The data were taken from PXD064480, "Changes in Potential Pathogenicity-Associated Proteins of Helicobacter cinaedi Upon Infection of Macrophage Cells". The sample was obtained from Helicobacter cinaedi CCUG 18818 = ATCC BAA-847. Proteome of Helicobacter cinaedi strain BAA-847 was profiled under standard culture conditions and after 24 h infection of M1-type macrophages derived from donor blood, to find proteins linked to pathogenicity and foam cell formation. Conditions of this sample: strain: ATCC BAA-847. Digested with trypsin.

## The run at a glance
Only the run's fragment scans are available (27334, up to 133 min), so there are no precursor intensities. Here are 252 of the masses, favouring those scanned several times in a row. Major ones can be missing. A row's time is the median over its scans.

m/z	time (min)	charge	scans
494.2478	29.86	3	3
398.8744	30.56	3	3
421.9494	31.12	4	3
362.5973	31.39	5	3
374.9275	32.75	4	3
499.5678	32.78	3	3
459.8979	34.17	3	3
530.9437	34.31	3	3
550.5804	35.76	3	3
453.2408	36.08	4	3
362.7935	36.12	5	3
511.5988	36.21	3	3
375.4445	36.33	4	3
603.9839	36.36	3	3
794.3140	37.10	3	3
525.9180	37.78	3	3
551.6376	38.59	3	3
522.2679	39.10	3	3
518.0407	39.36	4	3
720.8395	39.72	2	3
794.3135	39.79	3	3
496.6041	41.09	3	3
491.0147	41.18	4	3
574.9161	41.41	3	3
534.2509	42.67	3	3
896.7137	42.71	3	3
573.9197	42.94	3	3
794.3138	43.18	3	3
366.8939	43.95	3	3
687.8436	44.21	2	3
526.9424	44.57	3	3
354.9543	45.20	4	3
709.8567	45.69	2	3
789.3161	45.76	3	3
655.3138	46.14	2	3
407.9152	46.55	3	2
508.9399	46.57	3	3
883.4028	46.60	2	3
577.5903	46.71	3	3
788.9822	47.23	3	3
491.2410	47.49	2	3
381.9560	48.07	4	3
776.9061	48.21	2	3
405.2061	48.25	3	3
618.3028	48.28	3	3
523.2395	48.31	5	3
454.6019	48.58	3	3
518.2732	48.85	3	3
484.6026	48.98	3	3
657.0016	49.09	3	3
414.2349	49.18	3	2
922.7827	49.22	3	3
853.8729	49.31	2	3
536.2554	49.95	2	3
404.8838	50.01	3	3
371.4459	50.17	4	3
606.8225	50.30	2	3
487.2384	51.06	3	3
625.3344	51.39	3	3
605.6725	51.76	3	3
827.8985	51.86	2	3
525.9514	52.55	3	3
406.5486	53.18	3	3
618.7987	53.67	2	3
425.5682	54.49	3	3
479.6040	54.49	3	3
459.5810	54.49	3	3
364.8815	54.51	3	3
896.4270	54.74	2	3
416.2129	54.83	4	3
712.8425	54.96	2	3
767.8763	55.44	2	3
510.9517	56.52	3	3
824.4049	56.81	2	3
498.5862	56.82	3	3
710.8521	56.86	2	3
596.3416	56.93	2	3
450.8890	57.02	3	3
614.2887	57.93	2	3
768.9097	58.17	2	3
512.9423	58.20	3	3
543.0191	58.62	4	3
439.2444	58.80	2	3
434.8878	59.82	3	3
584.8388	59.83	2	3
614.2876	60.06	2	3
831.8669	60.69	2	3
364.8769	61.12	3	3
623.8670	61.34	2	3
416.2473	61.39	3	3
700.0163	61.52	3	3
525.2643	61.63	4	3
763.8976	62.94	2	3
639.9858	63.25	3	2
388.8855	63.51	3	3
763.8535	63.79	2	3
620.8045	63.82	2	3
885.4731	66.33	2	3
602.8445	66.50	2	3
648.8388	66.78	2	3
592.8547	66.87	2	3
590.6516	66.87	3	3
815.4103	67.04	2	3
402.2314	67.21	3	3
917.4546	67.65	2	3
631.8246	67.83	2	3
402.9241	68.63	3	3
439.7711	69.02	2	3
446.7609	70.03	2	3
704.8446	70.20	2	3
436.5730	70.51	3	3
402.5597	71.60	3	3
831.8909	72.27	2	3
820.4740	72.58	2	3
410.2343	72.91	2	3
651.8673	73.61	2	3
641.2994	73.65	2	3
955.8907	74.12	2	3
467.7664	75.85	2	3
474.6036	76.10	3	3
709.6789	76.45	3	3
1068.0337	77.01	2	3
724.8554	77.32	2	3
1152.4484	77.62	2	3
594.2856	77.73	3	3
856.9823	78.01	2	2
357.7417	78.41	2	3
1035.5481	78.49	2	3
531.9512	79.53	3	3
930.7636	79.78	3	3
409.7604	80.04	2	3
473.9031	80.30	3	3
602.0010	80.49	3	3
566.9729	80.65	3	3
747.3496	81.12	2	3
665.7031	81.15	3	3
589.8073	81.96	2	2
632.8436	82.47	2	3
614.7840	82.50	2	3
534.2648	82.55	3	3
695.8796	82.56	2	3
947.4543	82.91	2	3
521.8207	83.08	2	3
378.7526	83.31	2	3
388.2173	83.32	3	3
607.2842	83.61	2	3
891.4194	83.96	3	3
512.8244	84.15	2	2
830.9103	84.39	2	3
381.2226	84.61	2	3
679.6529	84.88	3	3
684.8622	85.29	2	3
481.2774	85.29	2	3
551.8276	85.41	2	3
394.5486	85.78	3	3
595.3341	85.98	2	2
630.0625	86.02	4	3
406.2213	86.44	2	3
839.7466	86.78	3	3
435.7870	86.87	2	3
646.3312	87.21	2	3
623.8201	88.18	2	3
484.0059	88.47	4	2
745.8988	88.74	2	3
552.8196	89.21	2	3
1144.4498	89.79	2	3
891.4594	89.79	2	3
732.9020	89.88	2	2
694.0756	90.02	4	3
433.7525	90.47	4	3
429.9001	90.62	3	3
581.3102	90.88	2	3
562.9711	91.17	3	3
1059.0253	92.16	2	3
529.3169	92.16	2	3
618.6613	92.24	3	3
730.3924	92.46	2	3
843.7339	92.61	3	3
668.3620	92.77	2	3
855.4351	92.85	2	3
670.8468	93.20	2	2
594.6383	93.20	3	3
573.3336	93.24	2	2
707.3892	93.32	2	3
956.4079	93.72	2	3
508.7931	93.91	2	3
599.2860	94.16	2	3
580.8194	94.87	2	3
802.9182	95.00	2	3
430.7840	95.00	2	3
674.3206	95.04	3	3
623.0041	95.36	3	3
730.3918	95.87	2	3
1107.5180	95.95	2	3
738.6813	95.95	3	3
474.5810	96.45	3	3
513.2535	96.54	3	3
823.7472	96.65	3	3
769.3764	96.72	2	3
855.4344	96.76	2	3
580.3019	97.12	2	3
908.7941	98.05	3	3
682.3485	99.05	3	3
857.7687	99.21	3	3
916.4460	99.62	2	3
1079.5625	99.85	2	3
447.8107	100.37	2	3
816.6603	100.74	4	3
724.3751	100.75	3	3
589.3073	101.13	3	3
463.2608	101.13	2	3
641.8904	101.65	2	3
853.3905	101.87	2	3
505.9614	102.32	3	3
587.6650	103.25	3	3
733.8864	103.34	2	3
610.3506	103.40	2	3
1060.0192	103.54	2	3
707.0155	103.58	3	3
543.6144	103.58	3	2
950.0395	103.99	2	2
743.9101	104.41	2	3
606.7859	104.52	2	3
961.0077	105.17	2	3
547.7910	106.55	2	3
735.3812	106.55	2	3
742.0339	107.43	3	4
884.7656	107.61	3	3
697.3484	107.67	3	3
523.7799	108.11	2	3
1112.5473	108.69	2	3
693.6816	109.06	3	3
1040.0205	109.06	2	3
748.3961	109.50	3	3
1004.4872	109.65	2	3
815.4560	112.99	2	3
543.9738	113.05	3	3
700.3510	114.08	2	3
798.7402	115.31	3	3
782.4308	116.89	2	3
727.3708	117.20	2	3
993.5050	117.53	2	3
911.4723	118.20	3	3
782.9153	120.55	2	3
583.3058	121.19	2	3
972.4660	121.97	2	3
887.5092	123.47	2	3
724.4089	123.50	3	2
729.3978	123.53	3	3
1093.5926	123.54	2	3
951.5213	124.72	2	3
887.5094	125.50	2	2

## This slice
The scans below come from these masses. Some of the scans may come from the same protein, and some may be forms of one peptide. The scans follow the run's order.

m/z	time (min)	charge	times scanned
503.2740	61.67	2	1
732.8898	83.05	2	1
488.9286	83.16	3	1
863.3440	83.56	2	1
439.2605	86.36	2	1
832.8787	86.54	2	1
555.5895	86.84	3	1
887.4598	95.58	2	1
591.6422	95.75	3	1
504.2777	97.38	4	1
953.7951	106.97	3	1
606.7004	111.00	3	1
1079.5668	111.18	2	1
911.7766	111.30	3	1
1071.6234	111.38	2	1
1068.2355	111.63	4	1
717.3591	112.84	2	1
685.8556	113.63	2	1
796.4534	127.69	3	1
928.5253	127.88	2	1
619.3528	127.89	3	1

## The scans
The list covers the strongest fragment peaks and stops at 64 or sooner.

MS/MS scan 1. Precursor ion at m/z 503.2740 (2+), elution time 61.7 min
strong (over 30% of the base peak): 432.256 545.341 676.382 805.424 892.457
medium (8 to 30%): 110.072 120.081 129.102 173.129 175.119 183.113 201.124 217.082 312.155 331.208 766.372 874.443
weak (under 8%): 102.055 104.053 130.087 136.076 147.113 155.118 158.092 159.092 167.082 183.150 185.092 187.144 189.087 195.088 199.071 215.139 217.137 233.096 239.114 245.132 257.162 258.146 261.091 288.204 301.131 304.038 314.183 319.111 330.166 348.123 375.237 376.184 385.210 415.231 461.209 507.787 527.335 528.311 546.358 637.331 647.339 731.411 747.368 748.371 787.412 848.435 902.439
Peak assignments:
175.119 y1+
331.208 y3+
432.256 y4+
545.341 y5+
676.382 y6+
805.424 y7+
892.457 y8+
201.124 b2+
330.166 b3+
461.209 b4+
158.092 y1-NH3+
257.162 y2-NH3+
314.183 y3-NH3+
415.231 y4-NH3+
527.335 y5-H2O+
528.311 y5-NH3+
787.412 y7-H2O+
874.443 y8-H2O+
183.113 b2-H2O+
312.155 b3-H2O+
173.129 a2+
187.144 internal LT-CO
189.087 internal SE-CO
199.071 internal SE-H2O
215.139 internal LT
217.082 internal SE
217.137 internal ML-CO
233.096 internal EM-CO
245.132 internal ML
258.146 internal TGV
261.091 internal EM
348.123 internal SEM
102.055 E immonium
104.053 M immonium
Best hit: ISEMLTGVR
Assignment confidence: 99%
Could also be: none in contention

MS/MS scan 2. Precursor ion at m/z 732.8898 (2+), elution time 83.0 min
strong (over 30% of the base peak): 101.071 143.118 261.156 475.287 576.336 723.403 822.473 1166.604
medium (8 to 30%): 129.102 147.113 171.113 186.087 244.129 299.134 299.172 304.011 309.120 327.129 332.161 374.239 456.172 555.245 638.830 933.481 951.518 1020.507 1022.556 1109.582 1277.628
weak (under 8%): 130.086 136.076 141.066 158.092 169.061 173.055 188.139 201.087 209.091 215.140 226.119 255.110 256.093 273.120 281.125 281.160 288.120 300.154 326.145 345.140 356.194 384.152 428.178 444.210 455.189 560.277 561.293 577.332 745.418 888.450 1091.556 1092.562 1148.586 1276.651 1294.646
Peak assignments:
147.113 y1+
261.156 y2+
374.239 y3+
475.287 y4+
576.336 y5+
723.403 y6+
822.473 y7+
951.518 y8+
1022.556 y9+
1109.582 y10+
1166.604 y11+
171.113 b2+
299.172 b3+
356.194 b4+
129.102 y1-H2O+
130.086 y1-NH3+
244.129 y2-NH3+
1092.562 y10-NH3+
1148.586 y11-H2O+
1276.651 y12-H2O+
1277.628 y12-NH3+
638.830 y12-H2O++
281.160 b3-H2O+
143.118 a2+
158.092 internal QG-CO
186.087 internal QG
201.087 internal AE
215.140 internal TL
255.110 internal QGS-H2O
273.120 internal QGS
288.120 internal SAE
300.154 internal AEV
345.140 internal GSAE
101.071 Q immonium
Best hit: GIQGSAEVFTTLNK
Assignment confidence: 99%
Could also be: none in contention

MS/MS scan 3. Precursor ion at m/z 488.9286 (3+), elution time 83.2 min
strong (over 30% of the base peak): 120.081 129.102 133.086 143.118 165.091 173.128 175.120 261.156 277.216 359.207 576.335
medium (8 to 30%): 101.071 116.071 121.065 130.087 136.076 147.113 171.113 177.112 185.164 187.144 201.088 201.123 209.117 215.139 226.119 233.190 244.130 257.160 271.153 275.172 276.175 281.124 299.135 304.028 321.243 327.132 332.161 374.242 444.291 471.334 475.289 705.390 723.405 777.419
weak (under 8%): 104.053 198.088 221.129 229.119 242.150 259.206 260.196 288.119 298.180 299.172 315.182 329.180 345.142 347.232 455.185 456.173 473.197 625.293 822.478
Same neutral mass as scan 2, at another charge and at about the same time. Shared peaks include scan 2's b3+, y1+, y2+, y3+, y4+, y5+, y6+ and y7+.
Peak assignments:
147.113 y1+
261.156 y2+
374.242 y3+
475.289 y4+
576.335 y5+
723.405 y6+
822.478 y7+
171.113 b2+
299.172 b3+
129.102 y1-H2O+
130.087 y1-NH3+
244.130 y2-NH3+
705.390 y6-H2O+
625.293 b7-H2O+
143.118 a2+
288.119 internal SAE
345.142 internal GSAE
101.071 Q immonium
120.081 F immonium
Best hit: GIQGSAEVFTTLNK
Assignment confidence: 99%
Could also be: none in contention

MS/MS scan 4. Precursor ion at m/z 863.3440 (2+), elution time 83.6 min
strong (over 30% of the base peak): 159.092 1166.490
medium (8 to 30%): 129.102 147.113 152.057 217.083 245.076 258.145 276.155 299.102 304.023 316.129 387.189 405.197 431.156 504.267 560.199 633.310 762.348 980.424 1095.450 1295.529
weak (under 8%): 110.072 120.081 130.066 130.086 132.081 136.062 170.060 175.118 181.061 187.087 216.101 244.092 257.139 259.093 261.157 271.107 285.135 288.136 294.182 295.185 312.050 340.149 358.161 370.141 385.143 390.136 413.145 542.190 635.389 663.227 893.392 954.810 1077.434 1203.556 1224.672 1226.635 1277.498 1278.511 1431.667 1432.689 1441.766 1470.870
Peak assignments:
147.113 y1+
276.155 y2+
405.197 y3+
504.267 y4+
633.310 y5+
762.348 y6+
893.392 y7+
980.424 y8+
1095.450 y9+
1166.490 y10+
1295.529 y11+
245.076 b2+
431.156 b3+
560.199 b4+
129.102 y1-H2O+
130.086 y1-NH3+
258.145 y2-H2O+
387.189 y3-H2O+
1077.434 y9-H2O+
1278.511 y11-NH3+
413.145 b3-H2O+
542.190 b4-H2O+
217.083 a2+
259.093 internal EE
288.136 internal EW-CO
316.129 internal EW
340.149 internal EEV-H2O
358.161 internal EEV
390.136 internal MEE
159.092 W immonium
Best hit: DEWEADSMEEVEEK
Assignment confidence: 99%
Could also be: none in contention

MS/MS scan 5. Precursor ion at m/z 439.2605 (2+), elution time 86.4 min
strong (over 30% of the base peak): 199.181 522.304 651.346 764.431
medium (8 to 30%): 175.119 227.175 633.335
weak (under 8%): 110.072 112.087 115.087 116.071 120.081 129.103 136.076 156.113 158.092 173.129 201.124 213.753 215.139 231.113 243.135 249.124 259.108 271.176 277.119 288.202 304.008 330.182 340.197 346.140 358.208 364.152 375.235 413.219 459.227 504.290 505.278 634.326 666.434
Peak assignments:
175.119 y1+
288.202 y2+
375.235 y3+
522.304 y4+
651.346 y5+
764.431 y6+
227.175 b2+
158.092 y1-NH3+
271.176 y2-NH3+
358.208 y3-NH3+
504.290 y4-H2O+
505.278 y4-NH3+
633.335 y5-H2O+
199.181 a2+
173.129 internal SL-CO
201.124 internal SL
215.139 internal IE-CO
243.135 internal IE
249.124 internal EF-CO
259.108 internal EF-H2O
277.119 internal EF
346.140 internal EFS-H2O
364.152 internal EFS
112.087 R-NH3 immonium
120.081 F immonium
Best hit: IIEFSLR
Assignment confidence: 99%
Could also be: none in contention

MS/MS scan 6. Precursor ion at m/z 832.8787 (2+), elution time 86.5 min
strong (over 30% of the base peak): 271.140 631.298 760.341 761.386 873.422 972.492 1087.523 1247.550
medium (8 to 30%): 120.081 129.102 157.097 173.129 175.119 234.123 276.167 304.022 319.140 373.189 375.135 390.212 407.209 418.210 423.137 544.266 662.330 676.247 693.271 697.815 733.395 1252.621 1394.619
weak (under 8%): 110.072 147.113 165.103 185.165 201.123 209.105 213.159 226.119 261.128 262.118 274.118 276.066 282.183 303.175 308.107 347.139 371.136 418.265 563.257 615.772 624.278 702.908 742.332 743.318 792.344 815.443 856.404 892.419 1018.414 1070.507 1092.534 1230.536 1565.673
Peak assignments:
175.119 y1+
276.167 y2+
407.209 y3+
544.266 y4+
631.298 y5+
760.341 y6+
873.422 y7+
972.492 y8+
1087.523 y9+
1247.550 y10+
624.278 y10++
1394.619 y11+
697.815 y11++
1565.673 y13+
157.097 b2+
271.140 b3+
418.210 b4+
693.271 b6+
792.344 b7+
742.332 y6-H2O+
743.318 y6-NH3+
856.404 y7-NH3+
1070.507 y9-NH3+
1230.536 y10-NH3+
615.772 y10-NH3++
676.247 b6-NH3+
129.102 a2+
390.212 a4+
185.165 internal VI-CO
213.159 internal VI
234.123 internal NF-CO
262.118 internal NF
276.066 internal C[+57.0215]D
308.107 internal FC[+57.0215]
319.140 internal GNF
375.135 internal C[+57.0215]DV
423.137 internal FC[+57.0215]D
110.072 H immonium
120.081 F immonium
Best hit: VGNFC[+57.0215]DVIESHMTR
Assignment confidence: 99%
Could also be: none in contention

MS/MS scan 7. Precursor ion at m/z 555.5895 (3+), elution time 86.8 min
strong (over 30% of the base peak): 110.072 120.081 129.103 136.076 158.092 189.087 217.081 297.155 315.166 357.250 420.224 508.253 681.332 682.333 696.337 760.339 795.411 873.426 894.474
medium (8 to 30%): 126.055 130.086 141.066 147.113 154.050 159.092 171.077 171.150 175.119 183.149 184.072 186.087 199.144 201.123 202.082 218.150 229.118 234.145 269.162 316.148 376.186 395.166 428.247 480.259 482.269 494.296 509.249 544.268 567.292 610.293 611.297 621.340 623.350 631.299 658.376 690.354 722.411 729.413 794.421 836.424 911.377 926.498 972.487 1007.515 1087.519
Same neutral mass as scan 6, at another charge and at about the same time. Recurring here: that scan's y1+, y4+, y5+, y6+, y7+, y8+ and y9+.
Peak assignments:
175.119 y1+
544.268 y4+
631.299 y5+
316.148 y5++
760.339 y6+
873.426 y7+
972.487 y8+
1087.519 y9+
158.092 y1-NH3+
129.103 a2+
110.072 H immonium
120.081 F immonium
Best hit: VGNFC[+57.0215]DVIESHMTR
Assignment confidence: 99%
Could also be: none in contention
Likely also present: HQEILSQVADSVPIK (3+), giving y1+ 147.113, y3+ 357.250, b3+ 395.166, b4+ 508.253, b5+ 621.340, y6+ 658.376, y7+ 729.413, b7+ 836.424

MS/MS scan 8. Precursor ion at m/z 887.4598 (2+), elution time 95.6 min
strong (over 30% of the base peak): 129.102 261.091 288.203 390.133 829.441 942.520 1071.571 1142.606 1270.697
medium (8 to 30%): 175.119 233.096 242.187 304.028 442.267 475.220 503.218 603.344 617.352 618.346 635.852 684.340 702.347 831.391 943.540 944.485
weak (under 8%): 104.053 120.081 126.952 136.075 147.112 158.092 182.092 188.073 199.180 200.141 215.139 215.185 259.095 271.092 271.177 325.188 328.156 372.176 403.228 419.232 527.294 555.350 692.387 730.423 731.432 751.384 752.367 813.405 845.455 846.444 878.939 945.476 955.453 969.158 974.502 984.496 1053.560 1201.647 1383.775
Peak assignments:
175.119 y1+
288.203 y2+
403.228 y3+
603.344 y5+
829.441 y7+
942.520 y8+
1071.571 y9+
1142.606 y10+
1270.697 y11+
635.852 y11++
1383.775 y12+
692.387 y12++
261.091 b2+
390.133 b3+
503.218 b4+
702.347 b6+
831.391 b7+
944.485 b8+
158.092 y1-NH3+
271.177 y2-NH3+
1053.560 y9-H2O+
684.340 b6-H2O+
233.096 a2+
475.220 a4+
200.141 internal KA
242.187 internal LK
372.176 internal EEL
442.267 internal ELKA
104.053 M immonium
Best hit: MEELKAELPESIDLR at M+1
Assignment confidence: 99%
Could also be: none in contention

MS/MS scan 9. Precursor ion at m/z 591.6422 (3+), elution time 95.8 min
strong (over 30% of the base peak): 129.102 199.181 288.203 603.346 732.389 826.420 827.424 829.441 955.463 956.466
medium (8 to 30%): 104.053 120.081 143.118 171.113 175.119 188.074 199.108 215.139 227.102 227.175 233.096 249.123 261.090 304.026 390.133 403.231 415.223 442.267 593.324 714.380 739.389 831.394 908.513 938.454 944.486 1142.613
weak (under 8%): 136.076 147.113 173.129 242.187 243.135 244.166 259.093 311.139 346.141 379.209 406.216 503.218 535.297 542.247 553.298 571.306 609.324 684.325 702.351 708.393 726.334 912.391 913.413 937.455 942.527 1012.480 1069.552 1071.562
Peak assignments:
175.119 y1+
288.203 y2+
403.231 y3+
603.346 y5+
732.389 y6+
829.441 y7+
415.223 y7++
942.527 y8+
1071.562 y9+
1142.613 y10+
261.090 b2+
390.133 b3+
503.218 b4+
702.351 b6+
831.394 b7+
944.486 b8+
714.380 y6-H2O+
406.216 y7-H2O++
233.096 a2+
199.108 internal PE-CO
215.139 internal EL-CO
227.102 internal PE
242.187 internal LK
243.135 internal EL
259.093 internal EE
442.267 internal ELKA
542.247 internal PESID
104.053 M immonium
Best hit: MEELKAELPESIDLR
Assignment confidence: 99%
Could also be: none in contention

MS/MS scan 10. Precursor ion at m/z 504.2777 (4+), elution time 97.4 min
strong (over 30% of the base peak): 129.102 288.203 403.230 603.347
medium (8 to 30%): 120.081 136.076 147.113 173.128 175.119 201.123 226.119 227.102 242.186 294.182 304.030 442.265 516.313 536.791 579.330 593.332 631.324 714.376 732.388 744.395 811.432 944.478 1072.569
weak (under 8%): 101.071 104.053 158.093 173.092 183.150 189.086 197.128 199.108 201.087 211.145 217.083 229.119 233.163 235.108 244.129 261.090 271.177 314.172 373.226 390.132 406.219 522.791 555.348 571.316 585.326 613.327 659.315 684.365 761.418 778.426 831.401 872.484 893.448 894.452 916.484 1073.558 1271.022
Against scan 9, this peptide measures about 241.18 Da heavier. Shared peaks include that scan's y1+, y2+, y3+, y5+ and y6+. Shifted by that mass: scan 9's b4+ to 744.395 (b6+ here), b7+ to 1072.569 (b9+ here).
Peak assignments:
175.119 y1+
288.203 y2+
403.230 y3+
516.313 y4+
603.347 y5+
732.388 y6+
242.186 b2+
373.226 b3+
744.395 b6+
872.484 b7+
1072.569 b9+
536.791 b9++
593.332 b10++
158.093 y1-NH3+
271.177 y2-NH3+
714.376 y6-H2O+
811.432 y7-H2O+
406.219 y7-H2O++
173.092 internal AE-CO
173.128 internal SI-CO
183.150 internal LP-CO
189.086 internal ES-CO
199.108 internal PE-CO
201.087 internal AE
201.123 internal SI
211.145 internal LP
217.083 internal ES
227.102 internal PE
229.119 internal ID
261.090 internal ME
314.172 internal AEL
390.132 internal MEE
442.265 internal ELKA
104.053 M immonium
Best hit: IKMEELKAELPESIDLR
Assignment confidence: 98%
Could also be: none in contention

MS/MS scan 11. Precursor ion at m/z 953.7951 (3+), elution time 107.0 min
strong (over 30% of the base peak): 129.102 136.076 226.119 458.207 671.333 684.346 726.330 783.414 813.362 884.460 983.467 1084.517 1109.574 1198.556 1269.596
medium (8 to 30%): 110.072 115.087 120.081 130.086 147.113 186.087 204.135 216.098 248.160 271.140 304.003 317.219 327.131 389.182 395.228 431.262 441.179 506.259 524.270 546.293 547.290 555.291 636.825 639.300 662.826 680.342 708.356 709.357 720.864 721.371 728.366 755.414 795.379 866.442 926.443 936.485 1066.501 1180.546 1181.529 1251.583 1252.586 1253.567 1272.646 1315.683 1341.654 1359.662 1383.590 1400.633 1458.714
Peak assignments:
147.113 y1+
248.160 y2+
395.228 y3+
524.270 y4+
639.300 y5+
726.330 y6+
813.362 y7+
926.443 y8+
983.467 y9+
1084.517 y10+
1198.556 y11+
1269.596 y12+
1400.633 y13+
271.140 b3+
547.290 b5+
684.346 b6+
783.414 b7+
884.460 b8+
1109.574 b10+
555.291 b10++
1272.646 b11+
636.825 b11++
1359.662 b12+
680.342 b12++
130.086 y1-NH3+
506.259 y4-H2O+
1066.501 y10-H2O+
1180.546 y11-H2O+
1181.529 y11-NH3+
1251.583 y12-H2O+
866.442 b8-H2O+
1341.654 b12-H2O+
671.333 b12-H2O++
720.864 b13-H2O++
129.102 a2+
755.414 a7+
186.087 internal AN
216.098 internal NT
226.119 internal PQ
389.182 internal PQY
110.072 H immonium
120.081 F immonium
136.076 Y immonium
721.371 b13-H2O++ M+1
1252.586 y12-H2O+ M+1
Best hit: GVNYLHVTPQYSVMANTGISSDEFTK at M+1
Assignment confidence: 99%
Could also be: none in contention

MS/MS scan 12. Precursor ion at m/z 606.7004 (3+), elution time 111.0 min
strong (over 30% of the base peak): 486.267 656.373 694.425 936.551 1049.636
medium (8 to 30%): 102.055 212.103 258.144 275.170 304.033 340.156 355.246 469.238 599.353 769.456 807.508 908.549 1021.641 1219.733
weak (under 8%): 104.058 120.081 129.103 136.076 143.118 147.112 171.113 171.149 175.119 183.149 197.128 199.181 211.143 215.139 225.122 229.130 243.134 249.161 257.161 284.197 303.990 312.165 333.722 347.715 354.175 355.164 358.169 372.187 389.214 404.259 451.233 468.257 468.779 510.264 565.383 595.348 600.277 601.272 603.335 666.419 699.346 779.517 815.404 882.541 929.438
Peak assignments:
147.112 y1+
275.170 y2+
389.214 y3+
486.267 y4+
599.353 y5+
656.373 y6+
769.456 y7+
882.541 y8+
355.246 b3+
565.383 b5+
694.425 b6+
347.715 b6++
807.508 b7+
404.259 b7++
936.551 b8+
468.779 b8++
1049.636 b9+
1219.733 b11+
129.103 y1-H2O+
257.161 y2-H2O+
258.144 y2-NH3+
372.187 y3-NH3+
468.257 y4-H2O+
469.238 y4-NH3+
171.149 a2+
779.517 a7+
1021.641 a9+
143.118 internal LG-CO
171.113 internal LG
183.149 internal PL-CO
211.143 internal PL
212.103 internal PN
215.139 internal LE-CO
225.122 internal LE-H2O
243.134 internal LE
284.197 internal LLG
102.055 E immonium
Best hit: VVRPLELELLGLPNQK
Assignment confidence: 99%
Could also be: none in contention

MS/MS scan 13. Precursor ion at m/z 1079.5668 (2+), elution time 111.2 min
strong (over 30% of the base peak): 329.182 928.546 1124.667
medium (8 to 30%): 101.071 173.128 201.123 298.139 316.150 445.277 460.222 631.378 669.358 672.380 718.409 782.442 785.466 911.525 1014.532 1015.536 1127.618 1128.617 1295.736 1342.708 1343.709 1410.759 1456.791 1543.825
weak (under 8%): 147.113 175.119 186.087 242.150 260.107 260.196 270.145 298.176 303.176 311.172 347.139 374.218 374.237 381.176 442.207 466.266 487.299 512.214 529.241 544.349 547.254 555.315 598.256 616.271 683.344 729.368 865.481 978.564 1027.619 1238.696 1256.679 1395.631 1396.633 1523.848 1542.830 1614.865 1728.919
Peak assignments:
147.113 y1+
260.196 y2+
374.237 y3+
445.277 y4+
544.349 y5+
631.378 y6+
718.409 y7+
928.546 y9+
1027.619 y10+
1124.667 y11+
1295.736 y13+
1410.759 y14+
1523.848 y15+
201.123 b2+
329.182 b3+
460.222 b4+
547.254 b5+
911.525 y9-NH3+
311.172 b3-H2O+
442.207 b4-H2O+
529.241 b5-H2O+
616.271 b6-H2O+
173.128 a2+
186.087 internal AN
242.150 internal LQ
260.107 internal QM
298.139 internal SLD-H2O
298.176 internal PIS
316.150 internal SLD
347.139 internal QMS
555.315 internal PISSVA
101.071 Q immonium
Best hit: SLQMSSLDGNPVPISSVANIK at M+1
Assignment confidence: 99%
Could also be: none in contention

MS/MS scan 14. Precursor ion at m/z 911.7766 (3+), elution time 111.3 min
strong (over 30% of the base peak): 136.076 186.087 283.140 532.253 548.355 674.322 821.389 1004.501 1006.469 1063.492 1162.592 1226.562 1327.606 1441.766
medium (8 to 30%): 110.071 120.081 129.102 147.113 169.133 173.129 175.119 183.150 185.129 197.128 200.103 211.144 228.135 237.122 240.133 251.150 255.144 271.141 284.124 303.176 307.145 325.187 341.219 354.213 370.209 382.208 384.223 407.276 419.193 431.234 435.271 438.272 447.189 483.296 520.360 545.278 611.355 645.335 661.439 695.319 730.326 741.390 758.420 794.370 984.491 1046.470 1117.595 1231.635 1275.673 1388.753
Peak assignments:
175.119 y1+
303.176 y2+
431.234 y3+
545.278 y4+
674.322 y5+
821.389 y6+
1006.469 y8+
1063.492 y9+
532.253 y9++
1226.562 y10+
1327.606 y11+
185.129 b2+
384.223 b4+
483.296 b5+
611.355 b6+
758.420 b7+
1046.470 y9-NH3+
741.390 b7-NH3+
186.087 internal GQ
200.103 internal AQ
228.135 internal QV
271.141 internal AAQ
284.124 internal PEG
370.209 internal AAQV
447.189 internal PEGY
120.081 F immonium
136.076 Y immonium
Best hit: IAAQVQFPEGYSITYGGQFENQQR at M+2
Assignment confidence: 99%
Could also be: none in contention

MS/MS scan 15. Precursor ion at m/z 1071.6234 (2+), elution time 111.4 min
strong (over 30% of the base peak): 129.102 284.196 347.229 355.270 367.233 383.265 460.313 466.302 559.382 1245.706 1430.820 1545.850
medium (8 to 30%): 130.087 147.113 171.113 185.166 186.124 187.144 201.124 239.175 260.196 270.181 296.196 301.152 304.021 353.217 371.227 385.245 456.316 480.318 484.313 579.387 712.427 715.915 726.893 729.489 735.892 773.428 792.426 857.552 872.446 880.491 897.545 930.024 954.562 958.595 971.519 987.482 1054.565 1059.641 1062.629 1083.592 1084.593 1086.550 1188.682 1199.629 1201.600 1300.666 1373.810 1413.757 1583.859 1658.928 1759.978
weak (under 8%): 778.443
Peak assignments:
147.113 y1+
260.196 y2+
347.229 y3+
460.313 y4+
559.382 y5+
729.489 y7+
857.552 y8+
958.595 y9+
1059.641 y10+
1188.682 y11+
1245.706 y12+
1373.810 y13+
1430.820 y14+
715.915 y14++
1545.850 y15+
773.428 y15++
1658.928 y16+
1759.978 y17+
880.491 y17++
930.024 y18++
171.113 b2+
284.196 b3+
383.265 b4+
484.313 b5+
712.427 b7+
897.545 b9+
954.562 b10+
1413.757 b14+
735.892 b15++
1583.859 b16+
129.102 y1-H2O+
130.087 y1-NH3+
466.302 b5-H2O+
579.387 b6-H2O+
726.893 b15-H2O++
355.270 a4+
456.316 a5+
186.124 internal GK
201.124 internal VT
270.181 internal GLV
301.152 internal DGK
371.227 internal GLVT
Best hit: LGLVTIDGKGETTQGLVLSLK
Assignment confidence: 99%
Could also be: none in contention

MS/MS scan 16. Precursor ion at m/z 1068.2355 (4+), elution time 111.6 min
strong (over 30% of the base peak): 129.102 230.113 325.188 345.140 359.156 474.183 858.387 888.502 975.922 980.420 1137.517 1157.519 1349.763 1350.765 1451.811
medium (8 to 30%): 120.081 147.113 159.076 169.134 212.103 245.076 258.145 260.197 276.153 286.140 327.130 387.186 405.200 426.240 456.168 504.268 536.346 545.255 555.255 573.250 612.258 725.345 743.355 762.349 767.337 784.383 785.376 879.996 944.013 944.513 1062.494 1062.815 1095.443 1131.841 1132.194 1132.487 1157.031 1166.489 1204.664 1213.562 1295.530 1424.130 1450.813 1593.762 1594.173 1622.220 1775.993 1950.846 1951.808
Peak assignments:
147.113 y1+
276.153 y2+
405.200 y3+
504.268 y4+
762.349 y6+
980.420 y8+
1095.443 y9+
1166.489 y10+
1295.530 y11+
1950.846 y16+
975.922 y16++
1157.031 y19++
1213.562 y20++
1062.494 y27+++
1137.517 y30+++
159.076 b2+
230.113 b3+
345.140 b4+
474.183 b5+
573.250 b6+
743.355 b8+
858.387 b9+
129.102 y1-H2O+
258.145 y2-H2O+
387.186 y3-H2O+
212.103 b3-H2O+
327.130 b4-H2O+
456.168 b5-H2O+
612.258 b7-H2O+
725.345 b8-H2O+
545.255 a6+
245.076 internal DE
286.140 internal EVG
120.081 F immonium
Best hit: TGADEVGLDPAGPNQSDAFISFKPKDEWEADSMEEVEEK at M+2
Assignment confidence: 80%
Could also be: TGADEVGLDPAGPN[+0.9840]QSDAFISFKPKDEWEADSMEEVEEK at M+1 (prob. 15%)

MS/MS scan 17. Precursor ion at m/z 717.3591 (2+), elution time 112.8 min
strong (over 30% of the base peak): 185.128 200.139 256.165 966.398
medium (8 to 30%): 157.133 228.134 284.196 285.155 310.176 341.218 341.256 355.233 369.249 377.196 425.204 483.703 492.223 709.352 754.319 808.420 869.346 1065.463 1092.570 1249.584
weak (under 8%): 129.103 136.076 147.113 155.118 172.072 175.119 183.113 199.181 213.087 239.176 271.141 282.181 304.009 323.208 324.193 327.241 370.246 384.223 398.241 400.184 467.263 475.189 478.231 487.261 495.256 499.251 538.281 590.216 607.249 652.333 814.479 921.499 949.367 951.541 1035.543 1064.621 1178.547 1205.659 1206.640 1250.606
Peak assignments:
175.119 y1+
377.196 y3+
492.223 y4+
607.249 y5+
754.319 y6+
869.346 y7+
966.398 y8+
483.703 y8++
1065.463 y9+
1178.547 y10+
1249.584 y11+
185.128 b2+
256.165 b3+
369.249 b4+
949.367 y8-NH3+
157.133 a2+
341.256 a4+
213.087 internal PD
284.196 internal AIV
Best hit: AIAIVPDFDDMAR
Assignment confidence: 99%
Could also be: none in contention
Likely also present: NLLGNIVGNIDYK (2+), giving y1+ 147.113, b2+ 228.134, y2+ 310.176, b3+ 341.218, b4+ 398.241, y3+ 425.204, y5+ 652.333, y6+ 709.352, y7+ 808.420, y8+ 921.499, y9+ 1035.543, y10+ 1092.570, y11+ 1205.659

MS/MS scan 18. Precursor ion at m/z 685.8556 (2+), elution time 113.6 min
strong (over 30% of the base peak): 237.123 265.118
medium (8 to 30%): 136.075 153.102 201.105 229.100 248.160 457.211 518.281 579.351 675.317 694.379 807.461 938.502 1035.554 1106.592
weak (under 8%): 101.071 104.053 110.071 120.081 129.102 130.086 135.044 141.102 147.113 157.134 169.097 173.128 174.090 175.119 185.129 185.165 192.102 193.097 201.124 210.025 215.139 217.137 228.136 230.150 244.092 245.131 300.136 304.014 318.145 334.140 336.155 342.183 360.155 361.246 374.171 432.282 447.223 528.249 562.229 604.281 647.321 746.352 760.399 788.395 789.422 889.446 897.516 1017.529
Peak assignments:
147.113 y1+
248.160 y2+
361.246 y3+
432.282 y4+
579.351 y5+
694.379 y6+
807.461 y7+
938.502 y8+
1035.554 y9+
518.281 y9++
1106.592 y10+
265.118 b2+
336.155 b3+
129.102 y1-H2O+
130.086 y1-NH3+
230.150 y2-H2O+
318.145 b3-H2O+
237.123 a2+
141.102 internal AP-CO
157.134 internal AL-CO
169.097 internal AP
185.129 internal AL
201.105 internal PM-CO
215.139 internal LT
217.137 internal ML-CO
229.100 internal PM
245.131 internal ML
300.136 internal APM
334.140 internal DFA
342.183 internal PML
447.223 internal LDFA
457.211 internal PMLD
604.281 internal PMLDF
675.317 internal PMLDFA
104.053 M immonium
120.081 F immonium
136.075 Y immonium
Best hit: TYAPMLDFALTK
Assignment confidence: 99%
Could also be: none in contention

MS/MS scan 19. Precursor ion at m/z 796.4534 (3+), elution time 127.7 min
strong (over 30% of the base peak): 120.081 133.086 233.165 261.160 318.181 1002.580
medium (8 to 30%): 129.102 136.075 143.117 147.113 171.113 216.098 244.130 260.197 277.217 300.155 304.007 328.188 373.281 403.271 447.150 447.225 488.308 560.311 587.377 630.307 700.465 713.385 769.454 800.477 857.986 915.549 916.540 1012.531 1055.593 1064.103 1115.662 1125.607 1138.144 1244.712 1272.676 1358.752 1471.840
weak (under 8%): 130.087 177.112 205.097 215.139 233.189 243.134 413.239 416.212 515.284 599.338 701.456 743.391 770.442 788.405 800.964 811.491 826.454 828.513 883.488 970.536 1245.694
Peak assignments:
147.113 y1+
260.197 y2+
373.281 y3+
488.308 y4+
587.377 y5+
700.465 y6+
828.513 y7+
915.549 y8+
1002.580 y9+
1115.662 y10+
1244.712 y11+
1358.752 y12+
1471.840 y13+
800.477 y14++
857.986 y15++
1064.103 y19++
261.160 b2+
318.181 b3+
560.311 b5+
788.405 b7+
1272.676 b11+
129.102 y1-H2O+
130.087 y1-NH3+
811.491 y7-NH3+
970.536 y17-NH3++
233.165 a2+
143.117 internal GL-CO
171.113 internal GL
205.097 internal FG
215.139 internal LE-CO
216.098 internal SQ
243.134 internal LE
244.130 internal DK
300.155 internal GLE
328.188 internal IVD
413.239 internal GLEI
416.212 internal LSSQ
447.225 internal FGLE
120.081 F immonium
Best hit: IFGLEIDKLNELSSQIVDILK
Assignment confidence: 99%
Could also be: none in contention

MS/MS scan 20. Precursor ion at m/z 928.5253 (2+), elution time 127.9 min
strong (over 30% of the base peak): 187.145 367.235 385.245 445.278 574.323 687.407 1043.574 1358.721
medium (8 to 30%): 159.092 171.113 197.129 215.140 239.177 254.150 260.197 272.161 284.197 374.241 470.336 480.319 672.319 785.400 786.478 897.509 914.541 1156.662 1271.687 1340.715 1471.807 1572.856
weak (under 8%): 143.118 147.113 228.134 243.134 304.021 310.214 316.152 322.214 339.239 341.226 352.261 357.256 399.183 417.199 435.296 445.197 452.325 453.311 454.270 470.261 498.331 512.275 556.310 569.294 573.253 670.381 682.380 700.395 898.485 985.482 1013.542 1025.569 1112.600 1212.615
Peak assignments:
147.113 y1+
260.197 y2+
374.241 y3+
445.278 y4+
574.323 y5+
687.407 y6+
786.478 y7+
914.541 y8+
1043.574 y9+
1156.662 y10+
1271.687 y11+
1358.721 y12+
1471.807 y13+
1572.856 y14+
171.113 b2+
284.197 b3+
385.245 b4+
498.331 b5+
700.395 b7+
556.310 y5-H2O+
670.381 y6-NH3+
897.509 y8-NH3+
1025.569 y9-H2O+
1340.715 y12-H2O+
367.235 b4-H2O+
480.319 b5-H2O+
682.380 b7-H2O+
143.118 a2+
470.336 a5+
187.145 internal IT-CO
197.129 internal IT-H2O
215.140 internal IT
228.134 internal QV
243.134 internal LE
254.150 internal GIT-H2O
272.161 internal GIT
316.152 internal ISD
417.199 internal TISD
445.197 internal SDLE
470.261 internal LEQV
Best hit: LGITISDLEQVLEANLK
Assignment confidence: 99%
Could also be: none in contention

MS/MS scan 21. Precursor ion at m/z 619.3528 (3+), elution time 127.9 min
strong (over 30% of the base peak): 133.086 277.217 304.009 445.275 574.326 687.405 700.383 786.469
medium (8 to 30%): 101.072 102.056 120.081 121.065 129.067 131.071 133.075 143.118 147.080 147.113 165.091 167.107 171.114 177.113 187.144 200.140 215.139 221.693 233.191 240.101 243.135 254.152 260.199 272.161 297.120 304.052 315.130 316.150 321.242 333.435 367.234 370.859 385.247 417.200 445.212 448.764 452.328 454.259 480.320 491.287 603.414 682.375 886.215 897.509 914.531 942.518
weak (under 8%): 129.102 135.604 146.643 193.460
Same neutral mass as scan 20, in a different charge state and at about the same time. Shared peaks include that scan's b7+, y1+, y2+, y4+, y5+, y6+, y7+ and y8+.
Peak assignments:
147.113 y1+
260.199 y2+
445.275 y4+
574.326 y5+
687.405 y6+
786.469 y7+
914.531 y8+
171.114 b2+
385.247 b4+
700.383 b7+
942.518 b9+
129.102 y1-H2O+
897.509 y8-NH3+
448.764 y8-H2O++
367.234 b4-H2O+
480.320 b5-H2O+
682.375 b7-H2O+
143.118 a2+
254.152 internal GIT-H2O
272.161 internal GIT
297.120 internal EAN-H2O
315.130 internal EAN
316.150 internal ISD
417.200 internal TISD
101.072 Q immonium
102.056 E immonium
Best hit: LGITISDLEQVLEANLK
Assignment confidence: 98%
Could also be: none in contention

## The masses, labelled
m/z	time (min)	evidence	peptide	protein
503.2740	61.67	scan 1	ISEMLTGVR	czcA
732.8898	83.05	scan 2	GIQGSAEVFTTLNK	czcA
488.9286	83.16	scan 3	GIQGSAEVFTTLNK	czcA
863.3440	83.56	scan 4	DEWEADSMEEVEEK	czcA
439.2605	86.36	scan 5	IIEFSLR	czcA
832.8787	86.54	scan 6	VGNFC[+57.0215]DVIESHMTR	czcA
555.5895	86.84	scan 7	VGNFC[+57.0215]DVIESHMTR	czcA
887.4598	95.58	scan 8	MEELKAELPESIDLR at M+1	czcA
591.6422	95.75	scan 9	MEELKAELPESIDLR	czcA
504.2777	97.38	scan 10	IKMEELKAELPESIDLR	czcA
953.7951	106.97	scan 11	GVNYLHVTPQYSVMANTGISSDEFTK at M+1	czcA
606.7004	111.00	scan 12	VVRPLELELLGLPNQK	czcA
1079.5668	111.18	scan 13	SLQMSSLDGNPVPISSVANIK at M+1	czcA
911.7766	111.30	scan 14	IAAQVQFPEGYSITYGGQFENQQR at M+2	czcA
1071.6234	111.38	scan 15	LGLVTIDGKGETTQGLVLSLK	czcA
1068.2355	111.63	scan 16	TGADEVGLDPAGPNQSDAFISFKPKDEWEADSMEEVEEK at M+2 (uncertain)	czcA
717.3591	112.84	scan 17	AIAIVPDFDDMAR	czcA
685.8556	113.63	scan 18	TYAPMLDFALTK	czcA
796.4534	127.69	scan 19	IFGLEIDKLNELSSQIVDILK	czcA
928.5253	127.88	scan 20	LGITISDLEQVLEANLK	czcA
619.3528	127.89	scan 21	LGITISDLEQVLEANLK	czcA

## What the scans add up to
- Scans 1, 2, 3, 4, 5, 6, 7, 8, 9, 10, 11, 12, 13, 14, 15, 16, 17, 18, 19, 20 and 21: 17 peptides of Cobalt-zinc-cadmium resistance protein (czcA, A0AAI8QFE8). These scans cover residues 5-11, 65-80, 186-215, 257-291, 304-320, 511-522, 597-635, 658-666, 673-733, 773-793 and 832-855 of its 1021 residues.